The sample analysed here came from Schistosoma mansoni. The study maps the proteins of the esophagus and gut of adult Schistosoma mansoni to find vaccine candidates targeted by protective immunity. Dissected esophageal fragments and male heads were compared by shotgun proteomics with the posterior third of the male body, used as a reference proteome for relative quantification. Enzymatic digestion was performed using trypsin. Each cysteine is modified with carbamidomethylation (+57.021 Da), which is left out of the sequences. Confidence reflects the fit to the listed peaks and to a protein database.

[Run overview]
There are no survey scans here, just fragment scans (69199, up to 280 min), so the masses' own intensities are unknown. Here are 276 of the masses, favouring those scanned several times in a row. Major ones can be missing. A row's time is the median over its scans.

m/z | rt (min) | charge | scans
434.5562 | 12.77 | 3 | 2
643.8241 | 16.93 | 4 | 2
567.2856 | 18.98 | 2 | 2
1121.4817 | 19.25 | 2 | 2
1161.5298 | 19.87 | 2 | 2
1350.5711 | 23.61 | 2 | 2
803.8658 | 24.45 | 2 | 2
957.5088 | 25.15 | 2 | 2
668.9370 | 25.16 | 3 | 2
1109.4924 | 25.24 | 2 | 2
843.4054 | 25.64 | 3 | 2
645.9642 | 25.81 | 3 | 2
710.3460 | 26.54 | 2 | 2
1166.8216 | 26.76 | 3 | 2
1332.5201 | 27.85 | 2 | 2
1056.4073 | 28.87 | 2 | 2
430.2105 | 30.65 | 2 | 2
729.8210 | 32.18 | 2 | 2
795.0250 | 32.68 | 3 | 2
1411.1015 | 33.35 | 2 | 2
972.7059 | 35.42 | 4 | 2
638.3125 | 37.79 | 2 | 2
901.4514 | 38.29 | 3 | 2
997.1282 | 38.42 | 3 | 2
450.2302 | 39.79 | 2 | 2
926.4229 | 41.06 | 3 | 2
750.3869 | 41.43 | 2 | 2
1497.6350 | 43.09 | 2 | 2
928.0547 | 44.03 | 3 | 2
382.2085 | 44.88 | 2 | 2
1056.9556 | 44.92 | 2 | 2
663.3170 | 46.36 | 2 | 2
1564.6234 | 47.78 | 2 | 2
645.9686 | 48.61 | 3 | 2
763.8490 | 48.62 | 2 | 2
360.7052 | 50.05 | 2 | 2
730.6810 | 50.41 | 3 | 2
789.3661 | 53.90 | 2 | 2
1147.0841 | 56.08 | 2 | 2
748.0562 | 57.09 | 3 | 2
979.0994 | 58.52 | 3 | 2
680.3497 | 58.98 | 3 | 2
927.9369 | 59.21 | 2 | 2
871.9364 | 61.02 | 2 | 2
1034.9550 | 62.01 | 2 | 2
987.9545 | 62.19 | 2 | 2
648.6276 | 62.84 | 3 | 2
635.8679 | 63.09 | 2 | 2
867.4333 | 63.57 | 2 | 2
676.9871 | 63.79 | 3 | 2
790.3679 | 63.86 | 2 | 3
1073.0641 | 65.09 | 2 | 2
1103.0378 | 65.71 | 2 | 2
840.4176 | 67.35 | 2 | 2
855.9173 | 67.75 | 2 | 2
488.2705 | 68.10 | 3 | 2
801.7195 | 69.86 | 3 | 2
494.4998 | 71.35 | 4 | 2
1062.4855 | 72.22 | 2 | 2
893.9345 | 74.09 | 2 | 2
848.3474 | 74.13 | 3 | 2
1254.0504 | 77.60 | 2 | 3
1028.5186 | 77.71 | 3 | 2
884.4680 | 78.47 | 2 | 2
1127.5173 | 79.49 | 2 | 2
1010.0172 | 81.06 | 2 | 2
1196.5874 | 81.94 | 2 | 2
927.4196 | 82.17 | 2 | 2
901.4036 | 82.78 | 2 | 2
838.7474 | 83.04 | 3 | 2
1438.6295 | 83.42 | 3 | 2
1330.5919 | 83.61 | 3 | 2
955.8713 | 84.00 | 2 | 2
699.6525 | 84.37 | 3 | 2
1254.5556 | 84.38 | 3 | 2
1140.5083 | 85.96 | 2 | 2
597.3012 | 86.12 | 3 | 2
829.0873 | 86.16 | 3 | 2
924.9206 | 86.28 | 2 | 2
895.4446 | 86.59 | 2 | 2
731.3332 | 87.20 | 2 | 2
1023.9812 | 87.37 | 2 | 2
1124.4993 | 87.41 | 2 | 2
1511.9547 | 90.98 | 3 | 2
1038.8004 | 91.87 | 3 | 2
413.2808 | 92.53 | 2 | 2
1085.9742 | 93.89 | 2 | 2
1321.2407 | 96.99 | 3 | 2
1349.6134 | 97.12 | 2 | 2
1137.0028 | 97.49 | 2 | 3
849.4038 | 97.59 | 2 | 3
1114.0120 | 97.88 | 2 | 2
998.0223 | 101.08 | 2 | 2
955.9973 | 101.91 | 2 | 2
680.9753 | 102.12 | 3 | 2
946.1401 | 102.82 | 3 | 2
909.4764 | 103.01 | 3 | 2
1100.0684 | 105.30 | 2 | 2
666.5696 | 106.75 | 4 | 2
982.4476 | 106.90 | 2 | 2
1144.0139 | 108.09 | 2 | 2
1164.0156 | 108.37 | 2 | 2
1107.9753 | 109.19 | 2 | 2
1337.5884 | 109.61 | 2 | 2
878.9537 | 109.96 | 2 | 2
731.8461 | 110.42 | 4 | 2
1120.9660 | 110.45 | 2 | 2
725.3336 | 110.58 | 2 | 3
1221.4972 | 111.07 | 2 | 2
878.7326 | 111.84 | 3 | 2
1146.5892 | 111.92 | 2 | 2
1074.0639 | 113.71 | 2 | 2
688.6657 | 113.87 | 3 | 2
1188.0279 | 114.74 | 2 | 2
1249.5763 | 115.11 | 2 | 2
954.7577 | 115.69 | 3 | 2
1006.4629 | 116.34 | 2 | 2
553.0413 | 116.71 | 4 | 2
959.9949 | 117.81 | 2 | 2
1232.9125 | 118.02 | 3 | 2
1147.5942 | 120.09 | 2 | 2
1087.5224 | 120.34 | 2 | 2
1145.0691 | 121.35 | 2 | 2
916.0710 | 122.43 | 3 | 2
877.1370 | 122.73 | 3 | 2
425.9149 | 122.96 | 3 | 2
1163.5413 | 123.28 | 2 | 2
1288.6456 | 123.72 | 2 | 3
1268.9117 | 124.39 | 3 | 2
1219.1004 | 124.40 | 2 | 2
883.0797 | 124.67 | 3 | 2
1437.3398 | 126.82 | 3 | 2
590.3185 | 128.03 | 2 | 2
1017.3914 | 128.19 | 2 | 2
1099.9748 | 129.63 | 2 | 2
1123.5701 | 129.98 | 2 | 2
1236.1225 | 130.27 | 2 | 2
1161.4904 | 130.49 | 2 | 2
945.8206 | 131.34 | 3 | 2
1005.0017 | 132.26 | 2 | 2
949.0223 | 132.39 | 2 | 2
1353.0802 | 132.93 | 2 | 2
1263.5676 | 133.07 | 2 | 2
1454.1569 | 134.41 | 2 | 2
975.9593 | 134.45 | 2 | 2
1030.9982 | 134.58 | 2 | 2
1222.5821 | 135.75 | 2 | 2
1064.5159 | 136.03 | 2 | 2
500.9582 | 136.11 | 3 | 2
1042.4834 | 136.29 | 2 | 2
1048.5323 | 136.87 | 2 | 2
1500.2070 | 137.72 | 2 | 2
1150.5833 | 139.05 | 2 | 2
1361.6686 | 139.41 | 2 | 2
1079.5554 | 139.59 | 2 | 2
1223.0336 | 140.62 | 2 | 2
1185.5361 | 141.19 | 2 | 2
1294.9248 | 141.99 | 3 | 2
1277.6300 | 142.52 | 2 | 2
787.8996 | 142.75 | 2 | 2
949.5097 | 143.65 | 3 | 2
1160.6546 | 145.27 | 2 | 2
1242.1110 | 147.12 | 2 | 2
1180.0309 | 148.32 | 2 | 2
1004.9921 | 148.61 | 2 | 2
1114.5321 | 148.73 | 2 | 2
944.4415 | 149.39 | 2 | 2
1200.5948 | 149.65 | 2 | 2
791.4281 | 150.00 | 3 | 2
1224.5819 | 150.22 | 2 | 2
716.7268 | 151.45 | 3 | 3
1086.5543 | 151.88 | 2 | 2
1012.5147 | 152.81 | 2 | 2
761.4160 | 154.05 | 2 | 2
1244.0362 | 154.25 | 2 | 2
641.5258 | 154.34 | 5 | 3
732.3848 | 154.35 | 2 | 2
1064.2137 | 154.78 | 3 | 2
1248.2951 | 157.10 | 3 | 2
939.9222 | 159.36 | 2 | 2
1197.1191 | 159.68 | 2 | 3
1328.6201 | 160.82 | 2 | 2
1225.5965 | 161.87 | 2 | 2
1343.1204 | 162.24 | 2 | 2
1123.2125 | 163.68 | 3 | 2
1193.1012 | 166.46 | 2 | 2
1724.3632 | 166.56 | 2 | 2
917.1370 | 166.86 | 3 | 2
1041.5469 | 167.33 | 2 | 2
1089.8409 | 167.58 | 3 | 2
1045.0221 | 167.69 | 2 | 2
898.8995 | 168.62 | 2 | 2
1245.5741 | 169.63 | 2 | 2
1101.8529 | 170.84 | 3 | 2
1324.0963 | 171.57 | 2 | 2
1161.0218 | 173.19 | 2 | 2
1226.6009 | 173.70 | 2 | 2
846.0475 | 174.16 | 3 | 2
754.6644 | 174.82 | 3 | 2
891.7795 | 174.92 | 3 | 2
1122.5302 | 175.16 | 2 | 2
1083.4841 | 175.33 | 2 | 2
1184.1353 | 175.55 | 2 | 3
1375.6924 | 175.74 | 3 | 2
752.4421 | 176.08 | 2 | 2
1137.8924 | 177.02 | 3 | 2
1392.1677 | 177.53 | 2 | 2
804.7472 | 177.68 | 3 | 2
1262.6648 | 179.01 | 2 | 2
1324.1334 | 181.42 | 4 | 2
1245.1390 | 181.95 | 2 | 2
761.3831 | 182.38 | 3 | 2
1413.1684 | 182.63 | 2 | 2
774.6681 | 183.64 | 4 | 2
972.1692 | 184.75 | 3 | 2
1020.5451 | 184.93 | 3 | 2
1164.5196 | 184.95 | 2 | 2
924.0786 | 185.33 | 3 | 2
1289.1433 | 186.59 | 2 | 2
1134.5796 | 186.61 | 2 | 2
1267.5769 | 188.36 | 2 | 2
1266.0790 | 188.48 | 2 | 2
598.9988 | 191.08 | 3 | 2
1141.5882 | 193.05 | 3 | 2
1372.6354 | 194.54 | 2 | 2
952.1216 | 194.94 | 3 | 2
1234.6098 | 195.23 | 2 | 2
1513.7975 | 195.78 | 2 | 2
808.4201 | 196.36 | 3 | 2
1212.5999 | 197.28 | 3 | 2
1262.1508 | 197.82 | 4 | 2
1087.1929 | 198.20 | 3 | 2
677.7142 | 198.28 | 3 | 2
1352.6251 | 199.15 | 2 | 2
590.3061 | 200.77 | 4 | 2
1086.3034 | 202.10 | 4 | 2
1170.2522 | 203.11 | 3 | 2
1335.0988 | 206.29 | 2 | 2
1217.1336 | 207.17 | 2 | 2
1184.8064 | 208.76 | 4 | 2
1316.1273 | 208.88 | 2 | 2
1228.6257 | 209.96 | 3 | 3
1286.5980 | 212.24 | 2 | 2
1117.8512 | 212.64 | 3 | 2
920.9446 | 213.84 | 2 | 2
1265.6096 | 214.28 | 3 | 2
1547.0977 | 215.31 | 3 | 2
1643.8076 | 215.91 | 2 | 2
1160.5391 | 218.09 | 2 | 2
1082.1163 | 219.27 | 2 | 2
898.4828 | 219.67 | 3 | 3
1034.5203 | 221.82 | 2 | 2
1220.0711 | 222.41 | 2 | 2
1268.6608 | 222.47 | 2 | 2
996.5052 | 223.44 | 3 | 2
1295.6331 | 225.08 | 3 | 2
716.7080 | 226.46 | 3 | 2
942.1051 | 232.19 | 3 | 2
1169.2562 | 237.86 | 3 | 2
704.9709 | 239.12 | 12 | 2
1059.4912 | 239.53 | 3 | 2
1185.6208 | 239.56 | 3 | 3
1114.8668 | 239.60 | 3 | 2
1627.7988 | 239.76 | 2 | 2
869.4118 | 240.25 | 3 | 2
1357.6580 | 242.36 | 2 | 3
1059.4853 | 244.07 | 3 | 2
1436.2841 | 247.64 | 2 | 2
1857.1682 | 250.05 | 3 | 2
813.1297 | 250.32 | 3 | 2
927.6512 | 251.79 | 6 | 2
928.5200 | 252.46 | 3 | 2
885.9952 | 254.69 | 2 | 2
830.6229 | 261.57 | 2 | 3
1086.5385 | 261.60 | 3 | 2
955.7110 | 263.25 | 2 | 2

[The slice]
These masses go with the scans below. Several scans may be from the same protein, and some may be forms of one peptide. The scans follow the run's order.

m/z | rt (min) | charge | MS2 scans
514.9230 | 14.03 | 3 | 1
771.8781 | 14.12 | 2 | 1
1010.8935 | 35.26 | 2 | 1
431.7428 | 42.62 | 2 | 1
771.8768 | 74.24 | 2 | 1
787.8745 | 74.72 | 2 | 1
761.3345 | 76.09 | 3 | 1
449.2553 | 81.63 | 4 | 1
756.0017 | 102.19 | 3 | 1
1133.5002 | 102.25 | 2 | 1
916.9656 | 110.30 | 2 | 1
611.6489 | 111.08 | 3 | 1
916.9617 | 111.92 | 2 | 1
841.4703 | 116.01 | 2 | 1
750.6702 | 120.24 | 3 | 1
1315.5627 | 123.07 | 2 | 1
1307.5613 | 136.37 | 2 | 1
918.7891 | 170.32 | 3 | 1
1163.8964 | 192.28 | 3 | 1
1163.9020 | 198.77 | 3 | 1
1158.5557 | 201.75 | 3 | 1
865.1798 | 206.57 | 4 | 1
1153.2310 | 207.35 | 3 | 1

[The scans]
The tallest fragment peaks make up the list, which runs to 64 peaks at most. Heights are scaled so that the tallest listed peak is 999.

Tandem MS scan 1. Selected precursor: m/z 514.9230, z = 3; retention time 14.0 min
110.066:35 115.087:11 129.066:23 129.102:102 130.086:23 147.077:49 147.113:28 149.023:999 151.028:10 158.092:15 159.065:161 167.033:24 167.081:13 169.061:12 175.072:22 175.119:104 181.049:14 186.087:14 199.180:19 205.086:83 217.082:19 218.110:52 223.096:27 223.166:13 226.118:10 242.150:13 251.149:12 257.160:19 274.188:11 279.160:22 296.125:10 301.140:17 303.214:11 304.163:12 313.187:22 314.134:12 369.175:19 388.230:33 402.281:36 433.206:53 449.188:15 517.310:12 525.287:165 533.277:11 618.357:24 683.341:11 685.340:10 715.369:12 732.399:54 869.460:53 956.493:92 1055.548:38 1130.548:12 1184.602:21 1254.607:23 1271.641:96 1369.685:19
Identified fragments:
mz,ion
175.12,y1 +R
303.21,y2 +K
402.28,y3 +V
517.31,y4 +D
618.36,y5 +T
732.40,y6 +N
869.46,y7 +H
956.49,y8 +S
1184.60,y10 +EV
1271.64,y11 +S
175.07,b2 +SS
158.09,y1-NH3
715.37,y6-NH3
1254.61,y11-NH3
147.08,a2
296.13,internal-PSE-H2O
314.13,internal-PSE
Proposed sequence: SSPSEVSHNTDVKR, probability 0.99

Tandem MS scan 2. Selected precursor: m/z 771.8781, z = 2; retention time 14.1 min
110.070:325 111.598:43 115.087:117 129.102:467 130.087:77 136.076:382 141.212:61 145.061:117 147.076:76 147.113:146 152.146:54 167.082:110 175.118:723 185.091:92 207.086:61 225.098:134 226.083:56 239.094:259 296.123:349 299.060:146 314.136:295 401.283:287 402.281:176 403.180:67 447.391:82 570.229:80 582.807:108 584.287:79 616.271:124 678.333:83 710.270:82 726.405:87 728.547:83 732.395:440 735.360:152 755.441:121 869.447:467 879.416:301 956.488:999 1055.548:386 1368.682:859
Same neutral mass as scan 1, in a different charge state and at about the same time. Shared peaks include scan 1's y1, y3, y6 and y8.
Identified fragments:
mz,ion
175.12,y1 +R
402.28,y3 +VK
732.40,y6 +NTD
956.49,y8 +SH
1055.55,y9 +V
1368.68,y12 +PSE
584.29,y10-NH3 2+
147.08,a2
167.08,internal-SP-H2O
185.09,internal-SP
207.09,internal-SH-H2O
225.10,internal-SH
296.12,internal-PSE-H2O
314.14,internal-PSE
403.18,internal-SEVS
110.07,H immonium
Proposed sequence: SSPSEVSHNTDVKR, probability 0.99

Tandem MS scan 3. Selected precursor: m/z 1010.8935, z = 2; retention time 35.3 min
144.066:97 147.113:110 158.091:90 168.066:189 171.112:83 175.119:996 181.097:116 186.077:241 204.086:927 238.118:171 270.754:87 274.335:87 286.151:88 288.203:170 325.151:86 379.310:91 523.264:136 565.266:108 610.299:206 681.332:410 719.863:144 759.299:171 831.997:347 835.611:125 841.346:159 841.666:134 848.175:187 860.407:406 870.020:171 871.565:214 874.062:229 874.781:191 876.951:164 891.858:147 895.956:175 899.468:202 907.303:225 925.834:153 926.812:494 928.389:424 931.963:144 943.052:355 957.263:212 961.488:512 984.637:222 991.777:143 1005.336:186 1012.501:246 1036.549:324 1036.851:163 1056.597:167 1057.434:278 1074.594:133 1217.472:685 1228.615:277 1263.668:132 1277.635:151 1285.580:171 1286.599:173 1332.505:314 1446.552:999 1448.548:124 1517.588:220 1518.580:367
Identified fragments:
mz,ion
175.12,y1 +R
523.26,y4 +GYQ
610.30,y5 +S
681.33,y6 +A
841.35,y7 +C
928.39,y8 +S
1057.43,y9 +E
1217.47,y10 +C
1332.51,y11 +D
1446.55,y12 +N
1517.59,y13 +A
759.30,y13 2+
158.09,y1-NH3
286.15,y2-NH3
1518.58,y13 13C
Proposed sequence: CSGPTANDCESCASGYQR isolated at M+1, probability 0.90

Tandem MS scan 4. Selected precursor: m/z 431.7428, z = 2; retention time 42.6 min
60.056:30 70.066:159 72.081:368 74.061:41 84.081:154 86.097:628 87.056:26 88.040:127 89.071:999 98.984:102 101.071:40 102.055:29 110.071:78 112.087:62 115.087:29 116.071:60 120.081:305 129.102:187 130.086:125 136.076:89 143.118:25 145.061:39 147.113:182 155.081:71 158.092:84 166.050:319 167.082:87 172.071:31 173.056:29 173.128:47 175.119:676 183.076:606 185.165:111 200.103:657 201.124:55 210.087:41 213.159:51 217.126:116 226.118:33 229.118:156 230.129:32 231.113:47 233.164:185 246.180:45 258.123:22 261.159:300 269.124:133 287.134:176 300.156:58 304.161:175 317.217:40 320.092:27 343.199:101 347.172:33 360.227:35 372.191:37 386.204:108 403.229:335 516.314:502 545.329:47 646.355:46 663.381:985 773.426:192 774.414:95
Identified fragments:
mz,ion
175.12,y1 +R
304.16,y2 +E
403.23,y3 +V
516.31,y4 +L
663.38,y5 +F
200.10,b2 +AQ
347.17,b3 +F
158.09,y1-NH3
287.13,y2-NH3
386.20,y3-NH3
646.36,y5-NH3
773.43,y6-H2O
774.41,y6-NH3
183.08,b2-NH3
185.17,internal-LV-CO
201.12,internal-VE-CO
213.16,internal-LV
229.12,internal-VE
233.16,internal-FL-CO
261.16,internal-FL
360.23,internal-FLV
72.08,V immonium
86.10,L/I immonium
101.07,Q immonium
102.06,E immonium
112.09,R-NH3 immonium
120.08,F immonium
Proposed sequence: AQFLVER, probability 0.99

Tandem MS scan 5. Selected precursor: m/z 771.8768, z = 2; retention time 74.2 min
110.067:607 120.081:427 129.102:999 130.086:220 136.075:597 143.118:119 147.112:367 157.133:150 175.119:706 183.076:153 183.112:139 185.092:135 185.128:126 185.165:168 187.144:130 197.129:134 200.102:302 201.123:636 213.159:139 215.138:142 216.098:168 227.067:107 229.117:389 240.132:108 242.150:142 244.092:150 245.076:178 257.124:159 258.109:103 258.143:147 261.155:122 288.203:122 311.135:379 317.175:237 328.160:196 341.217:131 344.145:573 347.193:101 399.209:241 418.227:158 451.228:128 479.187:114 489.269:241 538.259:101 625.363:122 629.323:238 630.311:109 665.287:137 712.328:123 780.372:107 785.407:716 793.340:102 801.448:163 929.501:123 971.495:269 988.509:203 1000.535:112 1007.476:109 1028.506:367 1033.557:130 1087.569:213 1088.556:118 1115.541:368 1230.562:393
Identified fragments:
mz,ion
175.12,y1 +R
399.21,y3 +SH
629.32,y5 +MV
785.41,y7 +GV
971.50,y8 +W
1028.51,y9 +G
1115.54,y10 +S
1230.56,y11 +D
185.13,b2 +LA
157.13,a2
Proposed sequence: LAQDSGWGVMVSHR, probability 0.99

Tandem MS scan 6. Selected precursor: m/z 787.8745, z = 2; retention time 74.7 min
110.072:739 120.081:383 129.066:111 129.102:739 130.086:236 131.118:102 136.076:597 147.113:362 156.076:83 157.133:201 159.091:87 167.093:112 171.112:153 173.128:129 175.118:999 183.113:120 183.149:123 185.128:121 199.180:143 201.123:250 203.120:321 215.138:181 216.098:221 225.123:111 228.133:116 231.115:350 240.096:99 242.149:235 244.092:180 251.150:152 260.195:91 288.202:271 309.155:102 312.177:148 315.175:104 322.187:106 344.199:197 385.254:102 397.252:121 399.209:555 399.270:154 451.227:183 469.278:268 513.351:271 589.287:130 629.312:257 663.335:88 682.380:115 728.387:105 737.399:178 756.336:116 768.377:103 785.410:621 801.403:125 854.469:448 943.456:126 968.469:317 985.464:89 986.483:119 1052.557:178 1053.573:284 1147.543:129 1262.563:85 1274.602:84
Relative to scan 5, this peptide measures about 32.00 Da heavier. Recurring here: that scan's b2, y1, y3, y5 and y7. Shifted by that mass: that scan's y10 to 1147.54, y11 to 1262.56.
Identified fragments:
mz,ion
175.12,y1 +R
312.18,y2 +H
399.21,y3 +S
629.31,y5 +MV
728.39,y6 +V
785.41,y7 +G
1147.54,y10 +SGW[Dioxidation]
1262.56,y11 +D
185.13,b2 +LA
768.38,y7-NH3
985.46,y8-H2O
157.13,a2
110.07,H immonium
159.09,W immonium
Proposed sequence: LAQDSGW[Dioxidation]GVMVSHR, probability 0.85

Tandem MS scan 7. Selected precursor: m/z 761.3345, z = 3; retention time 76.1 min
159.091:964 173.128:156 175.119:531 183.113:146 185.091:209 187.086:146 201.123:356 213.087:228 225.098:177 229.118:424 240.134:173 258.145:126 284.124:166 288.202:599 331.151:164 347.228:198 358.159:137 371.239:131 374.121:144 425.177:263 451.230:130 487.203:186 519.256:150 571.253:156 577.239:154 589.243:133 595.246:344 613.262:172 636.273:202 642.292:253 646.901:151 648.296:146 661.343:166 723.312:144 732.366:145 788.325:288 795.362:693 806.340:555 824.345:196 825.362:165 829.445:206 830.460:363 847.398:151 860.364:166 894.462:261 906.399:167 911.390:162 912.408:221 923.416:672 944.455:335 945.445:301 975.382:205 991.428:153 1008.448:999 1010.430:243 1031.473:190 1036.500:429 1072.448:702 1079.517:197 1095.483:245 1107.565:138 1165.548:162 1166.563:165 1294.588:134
Identified fragments:
mz,ion
571.25,y4
642.29,y5 +A
860.36,y7 +AM[Oxidation]
975.38,y8 +D
1072.45,y9 +P
636.27,b6
723.31,b7 +S
824.35,b8 +T
1010.43,b9 +W
911.39,y8-CH4SO
1008.45,y9-CH4SO
331.15,b3-H2O
806.34,b8-H2O
284.12,internal-PDA
425.18,internal-HSAE
159.09,W immonium
Proposed sequence: NPHSAESTWLSPDAM[Oxidation]ANM[Oxidation]YK, probability 0.90

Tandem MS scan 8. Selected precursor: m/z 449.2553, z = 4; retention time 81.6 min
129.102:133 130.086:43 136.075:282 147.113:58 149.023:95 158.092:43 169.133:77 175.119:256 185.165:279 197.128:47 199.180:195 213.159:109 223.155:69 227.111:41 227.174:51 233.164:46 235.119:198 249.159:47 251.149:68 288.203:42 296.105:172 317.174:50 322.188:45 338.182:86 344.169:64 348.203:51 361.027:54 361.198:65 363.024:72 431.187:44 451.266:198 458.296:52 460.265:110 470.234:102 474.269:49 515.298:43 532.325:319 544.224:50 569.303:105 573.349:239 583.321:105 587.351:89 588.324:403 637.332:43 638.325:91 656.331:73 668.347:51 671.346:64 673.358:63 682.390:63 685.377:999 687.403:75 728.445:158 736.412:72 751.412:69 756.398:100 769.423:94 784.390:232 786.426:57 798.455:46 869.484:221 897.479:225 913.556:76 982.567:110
Identified fragments:
mz,ion
175.12,y1 +R
338.18,y2 +Y
451.27,y3 +I
588.32,y4 +H
685.38,y5 +P
798.46,y6 +L
213.16,b2 +VL
682.39,b6
158.09,y1-NH3
668.35,y5-NH3
185.17,a2
348.20,internal-LPH
470.23,internal-SRPE
136.08,Y immonium
Proposed sequence: VLSRPEVSQLPHIYR, probability 0.98

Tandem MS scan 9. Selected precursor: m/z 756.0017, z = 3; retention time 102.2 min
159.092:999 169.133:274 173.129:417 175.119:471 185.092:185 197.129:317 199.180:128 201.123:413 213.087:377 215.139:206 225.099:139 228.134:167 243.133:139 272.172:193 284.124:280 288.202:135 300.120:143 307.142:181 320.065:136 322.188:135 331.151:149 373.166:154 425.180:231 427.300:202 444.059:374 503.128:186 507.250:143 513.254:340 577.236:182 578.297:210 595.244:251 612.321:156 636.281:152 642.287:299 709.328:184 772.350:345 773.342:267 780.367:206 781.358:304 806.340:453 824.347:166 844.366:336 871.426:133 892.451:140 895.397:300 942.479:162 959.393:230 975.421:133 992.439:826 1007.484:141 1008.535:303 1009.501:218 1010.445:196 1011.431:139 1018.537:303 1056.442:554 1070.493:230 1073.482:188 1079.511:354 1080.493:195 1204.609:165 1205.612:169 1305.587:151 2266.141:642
Compared with scan 7, this peptide measures about 16.00 Da lighter. The peaks in common include that scan's b6, b8, b9 and y5. Shifted by that mass: that scan's y7 to 844.37, y8 to 959.39, y9 to 1056.44.
Identified fragments:
mz,ion
642.29,y5
773.34,y6 +M
844.37,y7 +A
959.39,y8 +D
1056.44,y9 +P
772.35,y13 2+
636.28,b6
824.35,b8 +ST
1010.45,b9 +W
709.33,y6-CH4SO
780.37,y7-CH4SO
895.40,y8-CH4SO
331.15,b3-H2O
806.34,b8-H2O
992.44,b9-H2O
284.12,internal-PDA
300.12,internal-SPD
425.18,internal-HSAE
159.09,W immonium
Proposed sequence: NPHSAESTWLSPDAMANM[Oxidation]YK, probability 0.90

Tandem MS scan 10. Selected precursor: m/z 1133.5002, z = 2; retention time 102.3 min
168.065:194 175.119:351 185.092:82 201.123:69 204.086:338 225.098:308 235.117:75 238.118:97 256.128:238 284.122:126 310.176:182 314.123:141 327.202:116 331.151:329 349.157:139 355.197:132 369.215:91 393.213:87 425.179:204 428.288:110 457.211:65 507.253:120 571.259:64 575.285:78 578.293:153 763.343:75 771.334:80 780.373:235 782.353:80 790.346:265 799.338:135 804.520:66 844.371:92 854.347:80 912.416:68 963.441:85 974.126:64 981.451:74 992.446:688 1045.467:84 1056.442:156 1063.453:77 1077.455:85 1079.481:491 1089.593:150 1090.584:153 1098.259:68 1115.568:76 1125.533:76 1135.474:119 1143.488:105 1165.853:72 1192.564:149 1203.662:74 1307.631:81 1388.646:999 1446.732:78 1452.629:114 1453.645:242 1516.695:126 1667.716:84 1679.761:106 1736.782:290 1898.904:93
Relative to scan 7, the neutral mass is about 16.00 Da lighter. Recurring here: scan 7's y4. Shifted by that mass: scan 7's y7 to 844.37, y9 to 1056.44.
Identified fragments:
mz,ion
310.18,y2 +YK
457.21,y3 +M[Oxidation]
571.26,y4 +N
844.37,y7 +AMA
1056.44,y9 +PD
1143.49,y10 +S
349.16,b3 +NPH
393.21,y3-CH4SO
507.25,y4-CH4SO
578.29,y5-CH4SO
780.37,y7-CH4SO
992.45,y9-CH4SO
1079.48,y10-CH4SO
1192.56,y11-CH4SO
763.34,y13-H2O 2+
331.15,b3-H2O
Proposed sequence: NPHSAESTWLSPDAMANM[Oxidation]YK, probability 0.90

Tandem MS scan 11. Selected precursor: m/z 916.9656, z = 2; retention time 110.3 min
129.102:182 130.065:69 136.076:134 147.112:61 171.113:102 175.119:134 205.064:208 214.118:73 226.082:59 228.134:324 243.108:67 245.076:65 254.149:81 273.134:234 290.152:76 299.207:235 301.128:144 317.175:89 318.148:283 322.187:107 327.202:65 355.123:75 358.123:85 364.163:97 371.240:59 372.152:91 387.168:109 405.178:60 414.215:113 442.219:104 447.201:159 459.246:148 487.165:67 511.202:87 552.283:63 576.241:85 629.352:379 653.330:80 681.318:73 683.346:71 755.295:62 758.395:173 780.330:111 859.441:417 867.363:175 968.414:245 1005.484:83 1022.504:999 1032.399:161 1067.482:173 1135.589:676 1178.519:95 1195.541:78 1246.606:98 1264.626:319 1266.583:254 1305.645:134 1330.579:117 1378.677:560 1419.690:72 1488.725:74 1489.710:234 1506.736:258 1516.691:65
Identified fragments:
mz,ion
175.12,y1 +R
322.19,y2 +F
459.25,y3 +H
629.35,y5 +GL
758.40,y6 +E
859.44,y7 +T
1022.50,y8 +Y
1135.59,y9 +I
1264.63,y10 +E
1378.68,y11 +N
1506.74,y12 +Q
171.11,b2 +IG
228.13,b3 +G
327.20,b4 +V
442.22,y3-NH3
1005.48,y8-NH3
1488.73,y12-H2O
1489.71,y12-NH3
552.28,b6-NH3
681.32,b7-NH3
299.21,a4
214.12,internal-GGV
243.11,internal-QN
372.15,internal-QNE
136.08,Y immonium
Proposed sequence: IGGVQNEIYTEGLHFR, probability 0.99

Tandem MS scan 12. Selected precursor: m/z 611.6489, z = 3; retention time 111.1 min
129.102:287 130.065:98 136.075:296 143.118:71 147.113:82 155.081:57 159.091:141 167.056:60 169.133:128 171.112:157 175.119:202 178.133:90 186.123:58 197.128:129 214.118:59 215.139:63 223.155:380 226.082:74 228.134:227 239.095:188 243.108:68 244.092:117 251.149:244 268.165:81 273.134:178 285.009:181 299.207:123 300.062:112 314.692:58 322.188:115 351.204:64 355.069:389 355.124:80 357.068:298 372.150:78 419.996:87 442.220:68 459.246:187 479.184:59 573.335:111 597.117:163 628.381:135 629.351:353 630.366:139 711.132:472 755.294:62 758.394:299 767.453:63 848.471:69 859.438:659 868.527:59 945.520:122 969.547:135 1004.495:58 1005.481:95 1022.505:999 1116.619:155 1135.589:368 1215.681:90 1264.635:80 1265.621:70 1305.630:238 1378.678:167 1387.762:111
The same neutral mass as scan 11, at another charge. Recurring here: that scan's y3, y5, y6, y7, y8, y9, y10 and y11.
Identified fragments:
mz,ion
175.12,y1 +R
322.19,y2 +F
459.25,y3 +H
629.35,y5 +GL
758.39,y6 +E
859.44,y7 +T
1022.51,y8 +Y
1135.59,y9 +I
1264.64,y10 +E
1378.68,y11 +N
171.11,b2 +IG
228.13,b3 +G
442.22,y3-NH3
1004.50,y8-H2O
1005.48,y8-NH3
143.12,a2
214.12,internal-GGV
226.08,internal-NE-H2O
243.11,internal-QN
244.09,internal-NE
372.15,internal-QNE
136.08,Y immonium
Proposed sequence: IGGVQNEIYTEGLHFR, probability 0.99
Probable second peptide in the scan: HLPVATVFTTHATLLGR, charge 3, m/z 612.02; its peaks: b2 251.15, y7 767.45, y9 969.55, y10 1116.62, y11 1215.68, y13 1387.76

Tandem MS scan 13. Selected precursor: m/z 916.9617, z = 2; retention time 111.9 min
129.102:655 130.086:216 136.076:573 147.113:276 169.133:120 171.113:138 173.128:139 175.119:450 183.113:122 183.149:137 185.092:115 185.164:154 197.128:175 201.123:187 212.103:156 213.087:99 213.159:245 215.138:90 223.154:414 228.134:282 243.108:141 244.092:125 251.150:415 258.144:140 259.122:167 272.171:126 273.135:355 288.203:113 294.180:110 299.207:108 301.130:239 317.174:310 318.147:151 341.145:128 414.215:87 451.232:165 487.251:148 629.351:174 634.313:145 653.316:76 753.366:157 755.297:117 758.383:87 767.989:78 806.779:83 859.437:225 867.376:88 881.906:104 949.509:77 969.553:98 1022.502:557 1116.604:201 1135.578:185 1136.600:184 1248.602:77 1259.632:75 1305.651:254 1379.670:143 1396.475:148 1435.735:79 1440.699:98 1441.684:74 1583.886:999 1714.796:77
Same precursor as scan 11, but 2 min later. Shared peaks include scan 11's b2, b3, y1, y5, y6, y7, y8 and y9.
Identified fragments:
mz,ion
175.12,y1 +R
629.35,y5
758.38,y6 +E
859.44,y7 +T
1022.50,y8 +Y
1135.58,y9 +I
171.11,b2 +IG
228.13,b3 +G
136.08,Y immonium
Proposed sequence: IGGVQNEIYTEGLHFR, probability 0.90

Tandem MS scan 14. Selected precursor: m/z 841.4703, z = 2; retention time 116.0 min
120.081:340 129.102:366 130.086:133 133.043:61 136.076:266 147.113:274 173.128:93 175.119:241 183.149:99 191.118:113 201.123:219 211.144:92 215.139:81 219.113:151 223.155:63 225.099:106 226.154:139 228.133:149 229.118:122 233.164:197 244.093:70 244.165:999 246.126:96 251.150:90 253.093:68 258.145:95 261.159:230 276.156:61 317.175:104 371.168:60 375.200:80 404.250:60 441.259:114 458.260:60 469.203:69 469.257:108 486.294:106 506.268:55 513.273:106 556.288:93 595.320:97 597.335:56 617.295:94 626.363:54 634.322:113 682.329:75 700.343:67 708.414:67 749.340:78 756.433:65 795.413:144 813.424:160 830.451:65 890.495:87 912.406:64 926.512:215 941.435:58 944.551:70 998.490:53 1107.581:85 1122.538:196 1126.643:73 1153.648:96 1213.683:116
Identified fragments:
mz,ion
147.11,y1 +K
244.17,y2 +P
756.43,y7
1126.64,y11
1213.68,y12 +S
219.11,b2 +AF
469.26,b4 +LH
556.29,b5 +S
700.34,b7 +GS
813.42,b8 +L
926.51,b9 +I
1153.65,b11 +LN
129.10,y1-H2O
130.09,y1-NH3
226.15,y2-H2O
682.33,b7-H2O
795.41,b8-H2O
191.12,a2
441.26,a4
258.15,internal-GSL
120.08,F immonium
Proposed sequence: AFLHSGSLILNVADPK, probability 0.99

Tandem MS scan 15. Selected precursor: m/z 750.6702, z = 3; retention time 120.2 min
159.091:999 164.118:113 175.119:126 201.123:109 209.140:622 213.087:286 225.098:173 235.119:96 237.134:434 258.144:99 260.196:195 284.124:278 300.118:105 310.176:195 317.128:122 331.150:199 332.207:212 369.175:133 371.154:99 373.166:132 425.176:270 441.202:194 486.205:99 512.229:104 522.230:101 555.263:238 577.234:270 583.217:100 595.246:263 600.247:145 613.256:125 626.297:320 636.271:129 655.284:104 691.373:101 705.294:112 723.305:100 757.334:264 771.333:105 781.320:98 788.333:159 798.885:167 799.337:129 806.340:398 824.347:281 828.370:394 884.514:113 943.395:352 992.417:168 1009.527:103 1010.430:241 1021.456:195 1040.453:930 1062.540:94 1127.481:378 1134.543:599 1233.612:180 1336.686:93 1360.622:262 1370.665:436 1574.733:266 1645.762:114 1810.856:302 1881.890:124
Against scan 9, the neutral mass is about 15.99 Da lighter. Recurring here: scan 9's b6, b8 and b9. Shifted by that mass: that scan's y5 to 626.30, y6 to 757.33, y7 to 828.37, y8 to 943.40, y9 to 1040.45.
Identified fragments:
mz,ion
310.18,y2 +YK
555.26,y4 +NM
626.30,y5 +A
757.33,y6 +M
828.37,y7 +A
943.40,y8 +D
1040.45,y9 +P
1127.48,y10 +S
636.27,b6
723.31,b7 +S
824.35,b8 +T
1010.43,b9 +W
331.15,b3-H2O
705.29,b7-H2O
806.34,b8-H2O
992.42,b9-H2O
284.12,internal-PDA
300.12,internal-SPD
317.13,internal-MAN
371.15,internal-SPDA
425.18,internal-HSAE
522.23,internal-PHSAE
159.09,W immonium
Proposed sequence: NPHSAESTWLSPDAMANMYK, probability 0.99

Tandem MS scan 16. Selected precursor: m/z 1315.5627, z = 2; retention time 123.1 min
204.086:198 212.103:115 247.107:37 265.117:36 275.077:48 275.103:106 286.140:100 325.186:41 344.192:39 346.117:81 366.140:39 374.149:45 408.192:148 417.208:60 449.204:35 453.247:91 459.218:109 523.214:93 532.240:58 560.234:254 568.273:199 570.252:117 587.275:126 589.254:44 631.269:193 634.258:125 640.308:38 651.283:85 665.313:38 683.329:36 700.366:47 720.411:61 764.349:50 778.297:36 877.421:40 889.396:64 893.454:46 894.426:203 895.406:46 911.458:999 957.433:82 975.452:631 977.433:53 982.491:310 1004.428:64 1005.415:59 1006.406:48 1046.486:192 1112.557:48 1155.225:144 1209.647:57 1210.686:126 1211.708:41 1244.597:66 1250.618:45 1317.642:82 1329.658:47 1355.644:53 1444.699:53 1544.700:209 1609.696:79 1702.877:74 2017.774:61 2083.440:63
Identified fragments:
mz,ion
408.19,y3 +NM[Oxidation]K
523.21,y4 +D
651.28,y5 +Q
764.35,y6 +I
975.45,y8 +PN
1046.49,y9 +A
344.19,y3-CH4SO
459.22,y4-CH4SO
587.28,y5-CH4SO
634.26,y5-NH3
911.46,y8-CH4SO
957.43,y8-H2O
982.49,y9-CH4SO
275.10,b2-H2O
560.23,b5-H2O
631.27,b6-H2O
1004.43,b9-H2O
1005.42,b9-NH3
265.12,a2
286.14,internal-GLD
325.19,internal-PNI
346.12,internal-ACN
374.15,internal-CNV
449.20,internal-YGLD
568.27,internal-PNIQD
Proposed sequence: EYGLDACNVGDEGGFAPNIQDNM[Oxidation]K, probability 0.90

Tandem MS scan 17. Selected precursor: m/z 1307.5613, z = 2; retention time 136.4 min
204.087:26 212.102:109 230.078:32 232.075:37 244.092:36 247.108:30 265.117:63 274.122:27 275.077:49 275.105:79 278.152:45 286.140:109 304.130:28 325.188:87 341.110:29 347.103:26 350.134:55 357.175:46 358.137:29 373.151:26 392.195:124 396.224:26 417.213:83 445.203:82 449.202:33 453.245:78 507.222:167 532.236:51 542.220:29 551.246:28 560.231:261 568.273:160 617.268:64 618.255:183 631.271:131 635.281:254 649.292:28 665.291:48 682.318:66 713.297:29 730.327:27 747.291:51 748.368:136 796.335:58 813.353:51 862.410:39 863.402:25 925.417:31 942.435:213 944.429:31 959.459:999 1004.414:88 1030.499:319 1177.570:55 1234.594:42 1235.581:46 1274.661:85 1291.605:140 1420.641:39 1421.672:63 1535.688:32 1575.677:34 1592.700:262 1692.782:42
Relative to scan 16, this peptide measures about 16.00 Da lighter. Shifted by that mass: that scan's y3 to 392.20, y4 to 507.22, y5 to 635.28, y8 to 959.46, y9 to 1030.50.
Identified fragments:
mz,ion
278.15,y2 +MK
392.20,y3 +N
507.22,y4 +D
635.28,y5 +Q
748.37,y6 +I
862.41,y7 +N
959.46,y8 +P
1030.50,y9 +A
1177.57,y10 +F
1234.59,y11 +G
1291.61,y12 +G
1420.64,y13 +E
1535.69,y14 +D
1592.70,y15 +G
350.13,b3 +EYG
617.27,y5-H2O
618.26,y5-NH3
942.44,y8-NH3
1575.68,y15-NH3
275.11,b2-H2O
445.20,b4-H2O
560.23,b5-H2O
631.27,b6-H2O
1004.41,b9-H2O
265.12,a2
212.10,internal-PN
230.08,internal-DN
232.08,internal-AC
244.09,internal-QD
286.14,internal-GLD
325.19,internal-PNI
347.10,internal-DAC
357.18,internal-IQD
358.14,internal-QDN
396.22,internal-APNI
449.20,internal-YGLD
453.25,internal-PNIQ
568.27,internal-PNIQD
682.32,internal-PNIQDN
Proposed sequence: EYGLDACNVGDEGGFAPNIQDNMK, probability 0.99

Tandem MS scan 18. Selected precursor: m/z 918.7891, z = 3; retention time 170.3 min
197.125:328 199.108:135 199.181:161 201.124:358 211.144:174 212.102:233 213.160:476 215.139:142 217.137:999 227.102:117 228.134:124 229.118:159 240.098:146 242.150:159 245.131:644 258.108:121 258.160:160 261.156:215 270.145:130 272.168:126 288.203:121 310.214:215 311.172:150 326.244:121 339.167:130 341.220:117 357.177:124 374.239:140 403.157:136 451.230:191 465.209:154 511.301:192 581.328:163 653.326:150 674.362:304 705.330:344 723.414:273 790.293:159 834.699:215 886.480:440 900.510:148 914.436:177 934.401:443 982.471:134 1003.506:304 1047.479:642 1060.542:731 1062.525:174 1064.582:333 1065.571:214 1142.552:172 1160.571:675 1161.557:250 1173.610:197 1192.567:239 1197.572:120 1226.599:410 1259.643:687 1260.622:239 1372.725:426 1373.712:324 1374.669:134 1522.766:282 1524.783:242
Identified fragments:
mz,ion
374.24,y3 +NLK
511.30,y4 +H
674.36,y5 +Y
1003.51,y8 +TEV
1060.54,y9 +G
1173.61,y10 +I
245.13,b2 +MI
217.14,a2
Proposed sequence: MILPTGASSFTEAM[Oxidation]QIGTEVYHNLK, probability 0.55; or MILP[Oxidation]TGASSFTEAMQIGTEVYHNLK, probability 0.35
The doubt is over which residue is modified.

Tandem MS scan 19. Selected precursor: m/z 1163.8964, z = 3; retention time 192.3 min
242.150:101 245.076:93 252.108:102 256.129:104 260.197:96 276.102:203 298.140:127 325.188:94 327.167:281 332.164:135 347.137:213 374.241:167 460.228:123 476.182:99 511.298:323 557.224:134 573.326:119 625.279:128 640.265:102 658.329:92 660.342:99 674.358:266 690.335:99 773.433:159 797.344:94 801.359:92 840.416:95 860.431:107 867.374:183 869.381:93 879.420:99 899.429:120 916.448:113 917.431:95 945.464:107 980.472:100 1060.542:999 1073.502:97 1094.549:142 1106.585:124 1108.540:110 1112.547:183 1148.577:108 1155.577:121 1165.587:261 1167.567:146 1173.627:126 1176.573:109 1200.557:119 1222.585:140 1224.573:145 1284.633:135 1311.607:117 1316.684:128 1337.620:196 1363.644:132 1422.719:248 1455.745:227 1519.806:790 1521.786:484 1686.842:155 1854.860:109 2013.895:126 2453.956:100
Identified fragments:
mz,ion
260.20,y2 +LK
374.24,y3 +N
511.30,y4 +H
674.36,y5 +Y
773.43,y6 +V
1060.54,y9 +GTE
1173.63,y10 +I
332.16,b3 +LAM[Oxidation]
867.37,b7
256.13,internal-PTG
327.17,internal-PTGA
347.14,internal-AM[Oxidation]Q
476.18,internal-AM[Oxidation]QE
Proposed sequence: LAM[Oxidation]QEFMILPTGASSFTEAM[Oxidation]QIGTEVYHNLK, probability 0.85

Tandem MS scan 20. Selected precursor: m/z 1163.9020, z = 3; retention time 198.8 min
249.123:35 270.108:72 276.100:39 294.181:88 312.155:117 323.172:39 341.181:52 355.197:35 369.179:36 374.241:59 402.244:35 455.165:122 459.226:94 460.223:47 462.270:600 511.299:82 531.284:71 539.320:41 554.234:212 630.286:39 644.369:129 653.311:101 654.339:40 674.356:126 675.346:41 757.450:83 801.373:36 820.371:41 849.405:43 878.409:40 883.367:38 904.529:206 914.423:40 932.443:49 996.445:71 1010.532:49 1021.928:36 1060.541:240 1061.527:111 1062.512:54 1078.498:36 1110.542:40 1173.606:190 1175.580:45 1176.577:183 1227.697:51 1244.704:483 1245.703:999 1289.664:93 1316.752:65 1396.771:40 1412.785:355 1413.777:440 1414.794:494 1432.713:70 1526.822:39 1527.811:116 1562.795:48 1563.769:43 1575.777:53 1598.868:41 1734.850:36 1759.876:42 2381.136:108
Same precursor as scan 19, but 6 min later. A modification may sit on another residue here, which would move the fragments between the two sites. Shared peaks include scan 19's y3, y4, y5, y9 and y10.
Identified fragments:
mz,ion
374.24,y3 +NLK
511.30,y4 +H
674.36,y5 +Y
1060.54,y9
1173.61,y10 +I
1432.71,y12 +MQ
2381.14,y22
460.22,b4
883.37,b7 +EFM[Oxidation]
996.45,b8 +I
932.44,y16-NH3 2+
Proposed sequence: LAM[Oxidation]QEFM[Oxidation]ILPTGASSFTEAMQIGTEVYHNLK, probability 0.90

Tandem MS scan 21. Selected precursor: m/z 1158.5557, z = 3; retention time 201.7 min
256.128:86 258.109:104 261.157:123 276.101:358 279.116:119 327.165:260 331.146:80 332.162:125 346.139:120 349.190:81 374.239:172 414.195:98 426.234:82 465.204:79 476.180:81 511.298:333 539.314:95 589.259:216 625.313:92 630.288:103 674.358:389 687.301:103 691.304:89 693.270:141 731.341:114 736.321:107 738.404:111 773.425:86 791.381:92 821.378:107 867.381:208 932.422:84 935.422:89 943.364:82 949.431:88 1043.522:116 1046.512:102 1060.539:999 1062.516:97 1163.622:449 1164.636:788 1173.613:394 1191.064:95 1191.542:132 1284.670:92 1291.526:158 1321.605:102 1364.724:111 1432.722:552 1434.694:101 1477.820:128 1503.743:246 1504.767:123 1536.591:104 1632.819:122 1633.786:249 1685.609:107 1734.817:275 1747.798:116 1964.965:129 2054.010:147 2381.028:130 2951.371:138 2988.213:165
Compared with scan 19, the neutral mass is about 16.02 Da lighter. The peaks in common include that scan's b3, b7, y3, y4, y5, y6, y9 and y10.
Identified fragments:
mz,ion
374.24,y3 +NLK
511.30,y4 +H
674.36,y5 +Y
773.43,y6 +V
1060.54,y9 +GTE
1173.61,y10 +I
1432.72,y12 +MQ
1503.74,y13 +A
1632.82,y14 +E
1191.06,y22 2+
332.16,b3 +LAM[Oxidation]
589.26,b5 +QE
736.32,b6 +F
867.38,b7 +M
1043.52,y9-NH3
1284.67,y11-NH3
1434.69,y26-NH3 2+
256.13,internal-PTG
327.17,internal-PTGA
414.20,internal-PTGAS
476.18,internal-AM[Oxidation]QE
Proposed sequence: LAM[Oxidation]QEFMILPTGASSFTEAMQIGTEVYHNLK, probability 0.90

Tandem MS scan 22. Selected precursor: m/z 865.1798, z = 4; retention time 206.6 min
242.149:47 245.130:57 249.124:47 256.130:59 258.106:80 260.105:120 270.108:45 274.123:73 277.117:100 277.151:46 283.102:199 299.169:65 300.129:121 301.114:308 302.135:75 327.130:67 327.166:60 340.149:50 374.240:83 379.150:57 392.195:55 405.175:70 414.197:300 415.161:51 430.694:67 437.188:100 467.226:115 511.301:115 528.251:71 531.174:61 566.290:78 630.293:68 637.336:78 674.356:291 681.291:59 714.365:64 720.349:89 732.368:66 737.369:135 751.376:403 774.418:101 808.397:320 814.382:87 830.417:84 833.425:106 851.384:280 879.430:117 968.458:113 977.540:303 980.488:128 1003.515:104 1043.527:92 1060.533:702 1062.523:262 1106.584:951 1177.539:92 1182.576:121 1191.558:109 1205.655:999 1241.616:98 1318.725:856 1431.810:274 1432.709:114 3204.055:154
Relative to scan 21, this peptide measures about 15.96 Da lighter. Shared peaks include that scan's y3, y4, y5, y9 and y12. Shifted by that mass: that scan's b6 to 720.35.
Identified fragments:
mz,ion
374.24,y3 +NLK
511.30,y4 +H
674.36,y5 +Y
1003.52,y8 +TEV
1060.53,y9 +G
1432.71,y12 +MQI
720.35,b6
851.38,b7 +M
1043.53,y9-NH3
808.40,y14-NH3 2+
1182.58,y22-NH3 2+
256.13,internal-PTG
299.17,internal-QIG
302.14,internal-TEA
327.17,internal-PTGA
405.18,internal-QEF
414.20,internal-PTGAS
Proposed sequence: LAMQEFMILPTGASSFTEAMQIGTEVYHNLK, probability 0.90

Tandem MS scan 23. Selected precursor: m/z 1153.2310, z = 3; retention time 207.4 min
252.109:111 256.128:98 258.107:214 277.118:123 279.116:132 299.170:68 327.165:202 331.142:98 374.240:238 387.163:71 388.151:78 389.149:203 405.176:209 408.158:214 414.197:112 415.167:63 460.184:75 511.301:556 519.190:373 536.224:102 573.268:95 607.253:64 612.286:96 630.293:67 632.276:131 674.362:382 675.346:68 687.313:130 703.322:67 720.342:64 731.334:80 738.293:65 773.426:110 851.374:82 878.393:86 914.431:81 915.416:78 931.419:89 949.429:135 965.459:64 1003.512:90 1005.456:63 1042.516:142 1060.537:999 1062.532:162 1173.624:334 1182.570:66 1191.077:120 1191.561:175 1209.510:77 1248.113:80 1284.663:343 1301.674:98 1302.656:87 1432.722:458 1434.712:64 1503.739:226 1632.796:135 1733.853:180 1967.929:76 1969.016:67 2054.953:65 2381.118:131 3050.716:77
The same neutral mass as scan 22, in a different charge state. Recurring here: scan 22's b6, b7, y3, y4, y5, y8, y9 and y12.
Identified fragments:
mz,ion
374.24,y3 +NLK
511.30,y4 +H
674.36,y5 +Y
773.43,y6 +V
1003.51,y8 +TE
1060.54,y9 +G
1173.62,y10 +I
1301.67,y11 +Q
1432.72,y12 +M
1503.74,y13 +A
1632.80,y14 +E
1733.85,y15 +T
1967.93,y17 +SF
2054.95,y18 +S
2381.12,y22
1191.08,y22 2+
573.27,b5
720.34,b6 +F
851.37,b7 +M
1042.52,y9-H2O
1284.66,y11-NH3
1182.57,y22-NH3 2+
1434.71,y26-NH3 2+
703.32,b6-NH3
252.11,internal-HN
256.13,internal-PTG
258.11,internal-QE
277.12,internal-EF
279.12,internal-FM
299.17,internal-QIG
327.17,internal-PTGA
331.14,internal-AMQ
387.16,internal-QEF-H2O
389.15,internal-MQE
405.18,internal-QEF
408.16,internal-EFM
414.20,internal-PTGAS
415.17,internal-YHN
460.18,internal-AMQE
Proposed sequence: LAMQEFMILPTGASSFTEAMQIGTEVYHNLK, probability 0.99

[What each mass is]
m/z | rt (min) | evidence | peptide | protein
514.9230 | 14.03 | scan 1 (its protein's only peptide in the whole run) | SSPSEVSHNTDVKR | Putative signal transducing adapter molecule (Stam) (G4VN39) (rests on one peptide)
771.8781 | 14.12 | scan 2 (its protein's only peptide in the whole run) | SSPSEVSHNTDVKR | Putative signal transducing adapter molecule (Stam) (G4VN39) (rests on one peptide)
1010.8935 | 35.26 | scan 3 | CSGPTANDCESCASGYQR isolated at M+1 | Cysteine-rich with egf-like domains protein (A0A3Q0KQR3)
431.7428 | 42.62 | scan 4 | AQFLVER | Prohibitin (G4VS58)
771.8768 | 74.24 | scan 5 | LAQDSGWGVMVSHR | ENO
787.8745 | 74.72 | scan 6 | LAQDSGW[Dioxidation]GVMVSHR | ENO
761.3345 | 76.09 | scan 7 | NPHSAESTWLSPDAM[Oxidation]ANM[Oxidation]YK | ENO
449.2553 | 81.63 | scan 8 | VLSRPEVSQLPHIYR | Prohibitin (G4VS58)
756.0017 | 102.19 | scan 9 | NPHSAESTWLSPDAMANM[Oxidation]YK | ENO
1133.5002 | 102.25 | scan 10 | NPHSAESTWLSPDAMANM[Oxidation]YK | ENO
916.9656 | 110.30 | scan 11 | IGGVQNEIYTEGLHFR | Prohibitin (G4VS58)
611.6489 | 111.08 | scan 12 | IGGVQNEIYTEGLHFR | Prohibitin (G4VS58)
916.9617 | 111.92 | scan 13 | IGGVQNEIYTEGLHFR | Prohibitin (G4VS58)
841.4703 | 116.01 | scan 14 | AFLHSGSLILNVADPK | Prohibitin (G4VS58)
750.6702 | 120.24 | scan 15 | NPHSAESTWLSPDAMANMYK | ENO
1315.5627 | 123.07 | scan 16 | EYGLDACNVGDEGGFAPNIQDNM[Oxidation]K | ENO
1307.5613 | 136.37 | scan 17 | EYGLDACNVGDEGGFAPNIQDNMK | ENO
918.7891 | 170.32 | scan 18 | MILPTGASSFTEAM[Oxidation]QIGTEVYHNLK (site uncertain) | ENO
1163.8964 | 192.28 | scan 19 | LAM[Oxidation]QEFMILPTGASSFTEAM[Oxidation]QIGTEVYHNLK | ENO
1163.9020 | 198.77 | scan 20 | LAM[Oxidation]QEFM[Oxidation]ILPTGASSFTEAMQIGTEVYHNLK | ENO
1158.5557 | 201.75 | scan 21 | LAM[Oxidation]QEFMILPTGASSFTEAMQIGTEVYHNLK | ENO
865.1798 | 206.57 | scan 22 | LAMQEFMILPTGASSFTEAMQIGTEVYHNLK | ENO
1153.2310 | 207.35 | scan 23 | LAMQEFMILPTGASSFTEAMQIGTEVYHNLK | ENO

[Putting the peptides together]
- Scans 4, 8, 11, 12, 13 and 14: 4 peptides of Prohibitin (G4VS58). These scans cover residues 47-62, 99-113, 201-207 and 262-277 of its 288 residues.
- Scans 5, 6, 7, 9, 10, 15, 16, 17, 18, 19, 20, 21, 22 and 23: 5 peptides of Enolase (ENO, Q27877). These scans cover residues 163-193, 199-222, 263-282 and 360-373 of its 434 residues.